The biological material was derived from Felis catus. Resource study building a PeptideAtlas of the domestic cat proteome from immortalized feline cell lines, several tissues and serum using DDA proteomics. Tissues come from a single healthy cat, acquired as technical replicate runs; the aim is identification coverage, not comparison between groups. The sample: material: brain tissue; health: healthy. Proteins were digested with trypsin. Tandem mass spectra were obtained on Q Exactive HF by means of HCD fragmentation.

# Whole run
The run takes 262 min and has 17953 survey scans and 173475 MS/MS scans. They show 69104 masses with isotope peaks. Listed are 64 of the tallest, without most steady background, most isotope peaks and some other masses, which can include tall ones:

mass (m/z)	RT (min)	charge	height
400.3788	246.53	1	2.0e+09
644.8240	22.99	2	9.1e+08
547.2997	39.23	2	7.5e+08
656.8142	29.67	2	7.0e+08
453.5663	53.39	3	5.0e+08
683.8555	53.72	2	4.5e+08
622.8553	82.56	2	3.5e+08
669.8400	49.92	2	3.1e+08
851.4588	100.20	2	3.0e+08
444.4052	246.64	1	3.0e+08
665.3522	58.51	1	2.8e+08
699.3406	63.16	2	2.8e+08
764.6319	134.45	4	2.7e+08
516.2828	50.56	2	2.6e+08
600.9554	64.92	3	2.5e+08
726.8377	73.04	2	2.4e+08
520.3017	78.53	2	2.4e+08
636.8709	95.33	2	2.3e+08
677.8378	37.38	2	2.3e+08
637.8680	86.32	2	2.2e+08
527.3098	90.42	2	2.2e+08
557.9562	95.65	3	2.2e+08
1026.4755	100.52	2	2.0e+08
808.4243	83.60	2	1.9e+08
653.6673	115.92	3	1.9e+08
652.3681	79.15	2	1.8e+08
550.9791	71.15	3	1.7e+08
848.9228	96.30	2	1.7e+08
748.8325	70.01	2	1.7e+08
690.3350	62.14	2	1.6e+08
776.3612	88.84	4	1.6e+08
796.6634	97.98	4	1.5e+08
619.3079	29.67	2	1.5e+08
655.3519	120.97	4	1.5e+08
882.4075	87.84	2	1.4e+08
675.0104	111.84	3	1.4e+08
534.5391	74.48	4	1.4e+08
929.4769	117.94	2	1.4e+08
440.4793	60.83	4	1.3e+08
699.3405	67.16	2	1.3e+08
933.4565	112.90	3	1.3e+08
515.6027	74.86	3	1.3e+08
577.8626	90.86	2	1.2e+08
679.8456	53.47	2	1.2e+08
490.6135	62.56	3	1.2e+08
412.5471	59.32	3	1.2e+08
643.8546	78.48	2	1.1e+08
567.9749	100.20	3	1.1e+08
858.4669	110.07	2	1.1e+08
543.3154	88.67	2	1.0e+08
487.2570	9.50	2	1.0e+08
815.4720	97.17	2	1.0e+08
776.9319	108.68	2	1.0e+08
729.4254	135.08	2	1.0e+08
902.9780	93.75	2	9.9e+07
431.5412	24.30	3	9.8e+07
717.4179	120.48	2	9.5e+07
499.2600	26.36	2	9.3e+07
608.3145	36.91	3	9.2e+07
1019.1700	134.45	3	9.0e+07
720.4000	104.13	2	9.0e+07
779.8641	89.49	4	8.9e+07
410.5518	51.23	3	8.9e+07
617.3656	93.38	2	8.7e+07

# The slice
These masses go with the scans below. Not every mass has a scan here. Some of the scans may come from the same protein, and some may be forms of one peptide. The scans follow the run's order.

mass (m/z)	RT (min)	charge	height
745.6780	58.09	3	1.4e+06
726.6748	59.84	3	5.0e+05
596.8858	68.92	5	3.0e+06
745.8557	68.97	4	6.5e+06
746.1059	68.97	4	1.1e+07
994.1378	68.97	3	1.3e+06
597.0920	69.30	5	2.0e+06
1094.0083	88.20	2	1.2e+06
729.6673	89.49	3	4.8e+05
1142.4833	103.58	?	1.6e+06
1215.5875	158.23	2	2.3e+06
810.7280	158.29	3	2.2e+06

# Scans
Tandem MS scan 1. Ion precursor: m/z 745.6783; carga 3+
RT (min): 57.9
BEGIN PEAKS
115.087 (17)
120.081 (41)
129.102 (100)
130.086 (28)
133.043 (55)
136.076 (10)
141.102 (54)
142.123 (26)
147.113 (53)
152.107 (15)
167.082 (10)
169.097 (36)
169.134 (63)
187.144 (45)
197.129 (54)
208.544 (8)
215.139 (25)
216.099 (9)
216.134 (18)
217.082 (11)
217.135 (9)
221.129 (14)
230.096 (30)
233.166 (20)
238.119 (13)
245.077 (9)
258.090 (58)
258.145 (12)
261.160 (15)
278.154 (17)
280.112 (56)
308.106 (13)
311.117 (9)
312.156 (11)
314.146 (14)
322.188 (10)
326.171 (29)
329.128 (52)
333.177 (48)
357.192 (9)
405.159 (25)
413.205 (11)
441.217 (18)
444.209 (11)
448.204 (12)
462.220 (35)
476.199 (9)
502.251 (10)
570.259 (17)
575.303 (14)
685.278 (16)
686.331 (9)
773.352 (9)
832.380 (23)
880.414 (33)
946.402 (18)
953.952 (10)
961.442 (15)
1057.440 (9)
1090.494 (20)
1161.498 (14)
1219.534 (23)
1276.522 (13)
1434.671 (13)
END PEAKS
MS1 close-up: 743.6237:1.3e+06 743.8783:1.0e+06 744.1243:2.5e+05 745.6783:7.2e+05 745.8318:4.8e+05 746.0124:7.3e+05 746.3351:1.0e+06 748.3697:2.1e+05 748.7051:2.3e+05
Fragment ions: 147.113 = y1 +K, 333.177 = y3 +GE, 462.220 = y4 +E, 575.303 = y5 +I, 961.442 = y8 +EEQ, 1090.494 = y9 +E, 1219.534 = y10 +E, 1434.671 = y12 +SK, 880.414 = y15^2 +PVE, 953.952 = y16^2 +F, 169.097 = b2 +AP, 329.128 = b3 +C[Carbamidomethyl], 476.199 = b4 +F, 129.102 = y1-H2O, 130.086 = y1-NH3, 258.145 = y2-H2O, 444.209 = y4-H2O, 686.331 = y6-NH3, 773.352 = y13-H2O^2, 311.117 = b3-H2O, 141.102 = a2, 448.204 = a4, 326.171 = internal-PVE, 405.159 = internal-PC[Carbamidomethyl]F, 413.205 = internal-PVES, 120.081 = Imm-F, 133.043 = Imm-C(cam)
Possible peptides:
  APC[Carbamidomethyl]FPVESKEEEEQIEGEK, 99%
Source protein: Microtubule-associated protein (MAP2, A0ABI7YUH5)
Likely interfering peptide: LTDSQNFDEYMK, 2+, precursor 745.83. Ions: 215.139 = b2, 278.154 = y2, 441.217 = y3, 570.259 = y4, 946.402 = y7, 1276.522 = y10

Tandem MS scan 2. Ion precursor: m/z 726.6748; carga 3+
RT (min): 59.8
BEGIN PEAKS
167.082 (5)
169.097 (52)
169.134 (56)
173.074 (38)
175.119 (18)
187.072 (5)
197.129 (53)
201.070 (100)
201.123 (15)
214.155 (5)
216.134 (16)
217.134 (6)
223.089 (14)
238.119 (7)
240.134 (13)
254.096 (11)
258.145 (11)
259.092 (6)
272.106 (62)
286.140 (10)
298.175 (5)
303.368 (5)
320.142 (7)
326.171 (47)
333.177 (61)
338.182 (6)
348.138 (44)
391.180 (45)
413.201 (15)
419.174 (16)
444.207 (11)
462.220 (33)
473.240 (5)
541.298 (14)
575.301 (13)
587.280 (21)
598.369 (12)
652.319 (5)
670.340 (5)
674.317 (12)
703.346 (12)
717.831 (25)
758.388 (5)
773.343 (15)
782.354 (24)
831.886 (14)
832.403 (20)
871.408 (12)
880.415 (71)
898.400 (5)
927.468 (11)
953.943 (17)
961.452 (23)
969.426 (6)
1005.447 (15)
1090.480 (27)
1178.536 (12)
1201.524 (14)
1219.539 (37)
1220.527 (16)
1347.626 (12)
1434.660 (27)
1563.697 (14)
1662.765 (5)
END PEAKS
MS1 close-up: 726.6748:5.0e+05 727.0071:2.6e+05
Against scan 1, the neutral mass is about 57.01 Da lighter. Shared peaks include scan 1's y4, y5, y8, y9, y10, y12, y15^2 and y16^2.
Fragment ions: 333.177 = y3 +GEK, 462.220 = y4 +E, 575.301 = y5 +I, 832.403 = y7 +EQ, 961.452 = y8 +E, 1090.480 = y9 +E, 1219.539 = y10 +E, 1347.626 = y11 +K, 674.317 = y11^2, 1434.660 = y12 +S, 717.831 = y12^2, 1563.697 = y13 +E, 782.354 = y13^2, 1662.765 = y14 +V, 831.886 = y14^2, 880.415 = y15^2 +P, 953.943 = y16^2 +F, 1005.447 = y17^2 +C, 169.097 = b2 +AP, 272.106 = b3 +C, 419.174 = b4 +F, 258.145 = y2-H2O, 444.207 = y4-H2O, 1201.524 = y10-H2O, 773.343 = y13-H2O^2, 871.408 = y15-H2O^2, 254.096 = b3-H2O, 391.180 = a4, 169.134 = internal-PV-CO, 173.074 = internal-PC-CO, 187.072 = internal-EG, 197.129 = internal-PV, 201.070 = internal-PC, 216.134 = internal-SK, 259.092 = internal-EE, 326.171 = internal-PVE, 348.138 = internal-PCF, 413.201 = internal-PVES, 473.240 = internal-FPVE, 541.298 = internal-PVESK, 670.340 = internal-PVESKE
Possible peptides:
  APCFPVESKEEEEQIEGEK, 99%
Source protein: Microtubule-associated protein (MAP2, A0ABI7YUH5)

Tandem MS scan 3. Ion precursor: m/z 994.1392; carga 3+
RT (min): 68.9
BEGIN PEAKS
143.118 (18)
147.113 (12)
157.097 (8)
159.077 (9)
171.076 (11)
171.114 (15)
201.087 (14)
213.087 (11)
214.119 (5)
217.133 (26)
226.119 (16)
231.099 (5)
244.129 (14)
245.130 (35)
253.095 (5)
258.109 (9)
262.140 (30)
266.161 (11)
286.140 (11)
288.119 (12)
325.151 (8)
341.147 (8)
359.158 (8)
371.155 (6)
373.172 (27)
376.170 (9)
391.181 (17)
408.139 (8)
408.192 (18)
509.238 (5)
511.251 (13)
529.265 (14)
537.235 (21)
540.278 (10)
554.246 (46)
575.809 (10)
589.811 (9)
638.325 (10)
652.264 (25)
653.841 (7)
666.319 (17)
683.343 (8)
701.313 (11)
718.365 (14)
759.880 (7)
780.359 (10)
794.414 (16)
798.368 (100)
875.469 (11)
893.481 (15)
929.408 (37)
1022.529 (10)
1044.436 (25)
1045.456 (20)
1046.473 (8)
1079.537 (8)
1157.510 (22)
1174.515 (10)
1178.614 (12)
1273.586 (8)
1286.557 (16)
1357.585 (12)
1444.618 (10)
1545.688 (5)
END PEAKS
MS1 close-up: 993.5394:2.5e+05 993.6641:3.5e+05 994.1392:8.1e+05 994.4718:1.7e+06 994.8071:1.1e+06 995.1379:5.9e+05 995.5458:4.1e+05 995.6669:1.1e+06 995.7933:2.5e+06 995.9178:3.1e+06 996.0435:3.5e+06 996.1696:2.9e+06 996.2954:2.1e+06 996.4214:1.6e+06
Fragment ions: 147.113 = y1 +K, 262.140 = y2 +D, 391.181 = y3 +E, 554.246 = y4 +Y, 701.313 = y5 +F, 798.368 = y6 +P, 929.408 = y7 +M, 1044.436 = y8 +D, 1157.510 = y9 +L, 1286.557 = y10 +E, 1357.585 = y11 +A, 1444.618 = y12 +S, 1545.688 = y13 +T, 171.114 = b2 +VA, 286.140 = b3 +D, 529.265 = b5 +KD, 666.319 = b6 +H, 794.414 = b7 +K, 893.481 = b8 +V, 1022.529 = b9 +E, 1079.537 = b10 +G, 540.278 = b10^2, 1178.614 = b11 +V, 589.811 = b11^2, 653.841 = b13^2 +GA, 718.365 = b14^2 +E, 244.129 = y2-H2O, 373.172 = y3-H2O, 780.359 = y6-H2O, 511.251 = b5-H2O, 325.151 = b6-NH3^2, 875.469 = b8-H2O, 759.880 = b15-H2O^2, 143.118 = a2, 638.325 = a6, 157.097 = internal-GV, 159.077 = internal-SA, 201.087 = internal-AE, 213.087 = internal-ET-H2O, 214.119 = internal-GVG, 217.133 = internal-PF-CO, 231.099 = internal-ET, 245.130 = internal-PF, 253.095 = internal-DH, 258.109 = internal-GAE, 266.161 = internal-HK, 288.119 = internal-SAE, 359.158 = internal-DKD, 376.170 = internal-MPF, 408.139 = internal-YED, 408.192 = internal-PFY, 537.235 = internal-PFYE, 652.264 = internal-PFYED
Possible peptides:
  VADKDHKVEGVGAETSAELDMPFYEDK, 99%
Source protein: Microtubule-associated protein (MAP2, A0ABI7YUH5)

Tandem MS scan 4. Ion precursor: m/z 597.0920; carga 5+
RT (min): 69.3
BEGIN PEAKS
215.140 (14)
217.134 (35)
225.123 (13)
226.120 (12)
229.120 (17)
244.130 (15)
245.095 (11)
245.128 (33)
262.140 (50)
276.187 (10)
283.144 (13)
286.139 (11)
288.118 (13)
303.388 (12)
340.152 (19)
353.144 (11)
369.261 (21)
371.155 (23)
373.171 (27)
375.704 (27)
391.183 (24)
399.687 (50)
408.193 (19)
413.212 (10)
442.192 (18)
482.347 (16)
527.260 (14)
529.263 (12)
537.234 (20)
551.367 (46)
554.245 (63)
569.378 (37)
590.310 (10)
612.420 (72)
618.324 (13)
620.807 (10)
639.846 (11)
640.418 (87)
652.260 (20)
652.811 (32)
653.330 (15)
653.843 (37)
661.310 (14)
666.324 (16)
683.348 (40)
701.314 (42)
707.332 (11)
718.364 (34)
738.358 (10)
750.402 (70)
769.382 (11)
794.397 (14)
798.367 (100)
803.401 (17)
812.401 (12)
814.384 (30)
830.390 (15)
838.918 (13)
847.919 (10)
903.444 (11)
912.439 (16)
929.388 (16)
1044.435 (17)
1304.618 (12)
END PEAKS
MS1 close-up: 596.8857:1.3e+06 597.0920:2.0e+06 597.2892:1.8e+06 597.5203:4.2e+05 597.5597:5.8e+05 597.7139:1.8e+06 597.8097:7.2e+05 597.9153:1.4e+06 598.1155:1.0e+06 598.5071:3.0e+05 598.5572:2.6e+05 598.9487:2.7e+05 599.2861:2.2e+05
Fragment ions: 262.140 = y2 +DK, 391.183 = y3 +E, 554.245 = y4 +Y, 701.314 = y5 +F, 798.367 = y6 +P, 399.687 = y6^2, 1044.435 = y8 +DM, 286.139 = b3 +VAD, 529.263 = b5 +KD, 666.324 = b6 +H, 618.324 = b12^2, 653.843 = b13^2 +A, 718.364 = b14^2 +E, 812.401 = b16^2 +TS, 847.919 = b17^2 +A, 912.439 = b18^2 +E, 244.130 = y2-H2O, 373.171 = y3-H2O, 803.401 = b16-H2O^2, 838.918 = b17-H2O^2, 903.444 = b18-H2O^2, 288.118 = internal-SAE, 408.193 = internal-PFY, 537.234 = internal-PFYE, 652.260 = internal-PFYED
Possible peptides:
  VADKDHKVEGVGAETSAELDMPFYEDK via the M+1 peak, 99%
Source protein: Microtubule-associated protein (MAP2, A0ABI7YUH5)

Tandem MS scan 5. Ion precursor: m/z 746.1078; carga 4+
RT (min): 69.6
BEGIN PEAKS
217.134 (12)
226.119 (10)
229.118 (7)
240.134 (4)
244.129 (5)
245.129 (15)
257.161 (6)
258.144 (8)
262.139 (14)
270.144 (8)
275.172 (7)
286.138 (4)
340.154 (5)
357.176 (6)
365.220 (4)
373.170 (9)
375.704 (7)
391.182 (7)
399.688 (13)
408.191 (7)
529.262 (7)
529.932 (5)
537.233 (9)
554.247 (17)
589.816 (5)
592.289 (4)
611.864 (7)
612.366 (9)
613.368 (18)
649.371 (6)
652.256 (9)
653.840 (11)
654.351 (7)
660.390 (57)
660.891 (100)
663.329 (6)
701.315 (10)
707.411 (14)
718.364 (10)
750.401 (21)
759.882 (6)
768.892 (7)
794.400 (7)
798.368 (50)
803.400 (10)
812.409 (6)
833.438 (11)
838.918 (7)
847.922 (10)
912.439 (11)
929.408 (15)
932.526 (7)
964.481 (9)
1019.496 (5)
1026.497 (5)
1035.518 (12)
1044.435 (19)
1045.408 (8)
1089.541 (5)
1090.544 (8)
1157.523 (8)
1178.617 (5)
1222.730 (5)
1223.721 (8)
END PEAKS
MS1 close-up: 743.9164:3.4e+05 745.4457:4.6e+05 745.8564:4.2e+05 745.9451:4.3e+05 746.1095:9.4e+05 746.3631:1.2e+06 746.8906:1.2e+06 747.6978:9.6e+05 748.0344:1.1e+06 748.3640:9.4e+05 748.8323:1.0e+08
Fragment ions: 262.139 = y2 +DK, 391.182 = y3 +E, 554.247 = y4 +Y, 701.315 = y5 +F, 798.368 = y6 +P, 399.688 = y6^2, 929.408 = y7 +M, 1044.435 = y8 +D, 1157.523 = y9 +L, 286.138 = b3 +VAD, 529.262 = b5 +KD, 1178.617 = b11, 589.816 = b11^2, 653.840 = b13^2 +GA, 718.364 = b14^2 +E, 768.892 = b15^2 +T, 812.409 = b16^2 +S, 847.922 = b17^2 +A, 912.439 = b18^2 +E, 1026.497 = b20^2 +LD, 244.129 = y2-H2O, 373.170 = y3-H2O, 759.882 = b15-H2O^2, 803.400 = b16-H2O^2, 838.918 = b17-H2O^2, 258.144 = a3, 357.176 = internal-VGAE, 408.191 = internal-PFY, 537.233 = internal-PFYE
Possible peptides:
  VADKDHKVEGVGAETSAELDMPFYEDK via the M+1 peak, 99%
Source protein: Microtubule-associated protein (MAP2, A0ABI7YUH5)

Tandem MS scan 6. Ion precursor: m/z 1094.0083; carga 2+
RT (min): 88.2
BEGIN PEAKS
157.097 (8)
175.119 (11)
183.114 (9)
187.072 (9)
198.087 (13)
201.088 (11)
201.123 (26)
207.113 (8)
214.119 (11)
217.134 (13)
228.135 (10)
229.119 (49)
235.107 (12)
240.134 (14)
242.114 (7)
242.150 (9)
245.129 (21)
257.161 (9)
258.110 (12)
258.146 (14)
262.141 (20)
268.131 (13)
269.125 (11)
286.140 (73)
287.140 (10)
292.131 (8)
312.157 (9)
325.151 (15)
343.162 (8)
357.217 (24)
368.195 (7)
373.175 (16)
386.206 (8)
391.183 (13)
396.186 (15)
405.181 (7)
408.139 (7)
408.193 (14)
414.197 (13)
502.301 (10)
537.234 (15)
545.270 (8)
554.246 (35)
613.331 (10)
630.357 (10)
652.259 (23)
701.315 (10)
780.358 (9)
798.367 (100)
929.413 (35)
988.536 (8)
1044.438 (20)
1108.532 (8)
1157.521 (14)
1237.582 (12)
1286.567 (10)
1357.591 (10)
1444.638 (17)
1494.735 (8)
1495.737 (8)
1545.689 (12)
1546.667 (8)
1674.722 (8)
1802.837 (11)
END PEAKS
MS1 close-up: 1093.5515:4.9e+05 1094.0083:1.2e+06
Relative to scan 3, the neutral mass is about 793.39 Da lighter. The peaks in common include that scan's y6, y7, y8, y9, y10, y11, y12 and y13. Moved by the same mass: scan 3's b10 to 286.140 (b3 here).
Fragment ions: 262.141 = y2 +DK, 391.183 = y3 +E, 554.246 = y4 +Y, 701.315 = y5 +F, 798.367 = y6 +P, 929.413 = y7 +M, 1044.438 = y8 +D, 1157.521 = y9 +L, 1286.567 = y10 +E, 1357.591 = y11 +A, 1444.638 = y12 +S, 1545.689 = y13 +T, 1674.722 = y14 +E, 229.119 = b2 +VE, 286.140 = b3 +G, 373.175 = y3-H2O, 780.358 = y6-H2O, 268.131 = b3-H2O, 201.123 = a2, 258.146 = a3, 157.097 = internal-GV, 187.072 = internal-EG, 201.088 = internal-AE, 214.119 = internal-GVG, 217.134 = internal-PF-CO, 228.135 = internal-VGA, 245.129 = internal-PF, 258.110 = internal-GAE, 343.162 = internal-EGVG, 408.139 = internal-YED, 408.193 = internal-PFY, 537.234 = internal-PFYE, 652.259 = internal-PFYED
Possible peptides:
  VEGVGAETSAELDMPFYEDK, 99%
Source protein: Microtubule-associated protein (MAP2, A0ABI7YUH5)

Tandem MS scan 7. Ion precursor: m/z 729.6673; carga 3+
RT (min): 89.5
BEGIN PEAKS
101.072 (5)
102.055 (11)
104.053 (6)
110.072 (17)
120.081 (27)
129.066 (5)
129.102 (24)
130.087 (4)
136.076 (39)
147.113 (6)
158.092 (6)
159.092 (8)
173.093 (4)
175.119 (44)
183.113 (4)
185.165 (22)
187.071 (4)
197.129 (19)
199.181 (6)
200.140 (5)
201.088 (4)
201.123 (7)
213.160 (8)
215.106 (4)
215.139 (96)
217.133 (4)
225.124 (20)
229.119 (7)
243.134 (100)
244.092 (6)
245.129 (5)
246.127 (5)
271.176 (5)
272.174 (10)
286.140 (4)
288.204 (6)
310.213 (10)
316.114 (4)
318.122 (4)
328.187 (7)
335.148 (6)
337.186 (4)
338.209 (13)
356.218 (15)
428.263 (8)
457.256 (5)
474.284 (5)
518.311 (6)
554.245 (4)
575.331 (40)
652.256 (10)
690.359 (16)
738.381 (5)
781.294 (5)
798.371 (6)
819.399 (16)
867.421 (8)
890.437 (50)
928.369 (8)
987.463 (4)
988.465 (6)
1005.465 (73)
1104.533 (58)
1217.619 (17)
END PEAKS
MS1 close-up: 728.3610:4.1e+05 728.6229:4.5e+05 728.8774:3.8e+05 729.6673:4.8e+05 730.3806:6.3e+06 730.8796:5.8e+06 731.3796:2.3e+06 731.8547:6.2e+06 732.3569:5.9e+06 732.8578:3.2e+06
Same neutral mass as scan 6, at another charge. The peaks in common include that scan's b2, b3, y4 and y6.
Fragment ions: 147.113 = y1 +K, 554.245 = y4 +YED, 798.371 = y6 +PF, 229.119 = b2 +VE, 286.140 = b3 +G, 129.102 = y1-H2O, 130.087 = y1-NH3, 201.123 = a2, 102.055 = Imm-E, 104.053 = Imm-M, 120.081 = Imm-F, 136.076 = Imm-Y
Possible peptides:
  VEGVGAETSAELDMPFYEDK, 90%
Source protein: Microtubule-associated protein (MAP2, A0ABI7YUH5)
Likely interfering peptide: ELIVDAEDTWIR, 2+, precursor 730.37. Ions: 175.119 = y1, 243.134 = b2, 288.204 = y2, 356.218 = b3, 474.284 = y3, 575.331 = y4, 690.359 = y5, 819.399 = y6, 890.437 = y7, 1005.465 = y8, 1104.533 = y9, 1217.619 = y10

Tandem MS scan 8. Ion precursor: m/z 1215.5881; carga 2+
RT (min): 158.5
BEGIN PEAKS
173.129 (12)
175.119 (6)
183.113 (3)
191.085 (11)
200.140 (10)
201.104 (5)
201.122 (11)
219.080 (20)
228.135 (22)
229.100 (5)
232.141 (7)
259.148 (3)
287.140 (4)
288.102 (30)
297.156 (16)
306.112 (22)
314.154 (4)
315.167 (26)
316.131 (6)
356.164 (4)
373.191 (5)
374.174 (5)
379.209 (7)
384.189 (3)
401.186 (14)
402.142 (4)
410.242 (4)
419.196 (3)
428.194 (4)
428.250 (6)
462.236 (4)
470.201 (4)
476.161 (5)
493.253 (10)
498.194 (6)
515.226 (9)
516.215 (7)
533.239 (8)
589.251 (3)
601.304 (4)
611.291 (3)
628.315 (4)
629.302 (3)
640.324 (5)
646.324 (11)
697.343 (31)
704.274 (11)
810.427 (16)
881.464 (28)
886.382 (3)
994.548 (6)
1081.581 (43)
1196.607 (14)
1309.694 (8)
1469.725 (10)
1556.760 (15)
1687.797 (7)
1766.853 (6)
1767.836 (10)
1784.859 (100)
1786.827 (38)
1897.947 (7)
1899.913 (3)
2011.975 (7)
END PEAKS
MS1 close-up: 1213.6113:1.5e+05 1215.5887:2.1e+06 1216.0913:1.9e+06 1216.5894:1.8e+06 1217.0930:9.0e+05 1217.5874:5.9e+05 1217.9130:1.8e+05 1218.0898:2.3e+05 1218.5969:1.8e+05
Fragment ions: 175.119 = y1 +R, 232.141 = y2 +G, 379.209 = y3 +F, 493.253 = y4 +N, 640.324 = y5 +F, 697.343 = y6 +G, 810.427 = y7 +L, 881.464 = y8 +A, 994.548 = y9 +I, 1081.581 = y10 +S, 1196.607 = y11 +D, 1309.694 = y12 +L, 1469.725 = y13 +C[Carbamidomethyl], 1556.760 = y14 +S, 1687.797 = y15 +M, 1784.859 = y16 +P, 1897.947 = y17 +L, 2011.975 = y18 +N, 219.080 = b2 +SM, 306.112 = b3 +S, 419.196 = b4 +I, 533.239 = b5 +N, 646.324 = b6 +L, 1766.853 = y16-H2O, 1767.836 = y16-NH3, 288.102 = b3-H2O, 401.186 = b4-H2O, 515.226 = b5-H2O, 516.215 = b5-NH3, 628.315 = b6-H2O, 629.302 = b6-NH3, 191.085 = a2, 173.129 = internal-SI-CO, 183.113 = internal-SI-H2O, 200.140 = internal-IN-CO, 201.122 = internal-SI, 228.135 = internal-IN, 229.100 = internal-PM, 297.156 = internal-SIN-H2O, 315.167 = internal-SIN, 316.131 = internal-PMS, 428.250 = internal-SINL, 476.161 = internal-PMSC[Carbamidomethyl], 589.251 = internal-PMSC[Carbamidomethyl]L, 704.274 = internal-PMSC[Carbamidomethyl]LD
Possible peptides:
  SMSINLPMSC[Carbamidomethyl]LDSIALGFNFGR, 99%
Source protein: Microtubule-associated protein (MAP2, A0ABI7YUH5)

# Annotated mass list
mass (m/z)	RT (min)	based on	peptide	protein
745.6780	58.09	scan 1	APC[Carbamidomethyl]FPVESKEEEEQIEGEK	MAP2
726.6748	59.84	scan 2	APCFPVESKEEEEQIEGEK	MAP2
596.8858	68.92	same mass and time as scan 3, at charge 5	VADKDHKVEGVGAETSAELDMPFYEDK	MAP2
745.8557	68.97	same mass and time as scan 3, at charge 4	VADKDHKVEGVGAETSAELDMPFYEDK	MAP2
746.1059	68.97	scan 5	VADKDHKVEGVGAETSAELDMPFYEDK via the M+1 peak	MAP2
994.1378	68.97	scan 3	VADKDHKVEGVGAETSAELDMPFYEDK	MAP2
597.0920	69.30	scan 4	VADKDHKVEGVGAETSAELDMPFYEDK via the M+1 peak	MAP2
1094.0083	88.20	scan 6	VEGVGAETSAELDMPFYEDK	MAP2
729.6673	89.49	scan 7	VEGVGAETSAELDMPFYEDK	MAP2
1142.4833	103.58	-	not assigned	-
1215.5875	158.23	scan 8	SMSINLPMSC[Carbamidomethyl]LDSIALGFNFGR	MAP2
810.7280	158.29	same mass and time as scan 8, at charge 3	SMSINLPMSC[Carbamidomethyl]LDSIALGFNFGR	MAP2

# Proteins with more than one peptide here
- Scans 1, 2, 3, 4, 5, 6, 7 and 8: 4 peptides of Microtubule-associated protein (MAP2, A0ABI7YUH5). These scans cover residues 706-732, 865-886 and 922-940 of its 2001 residues.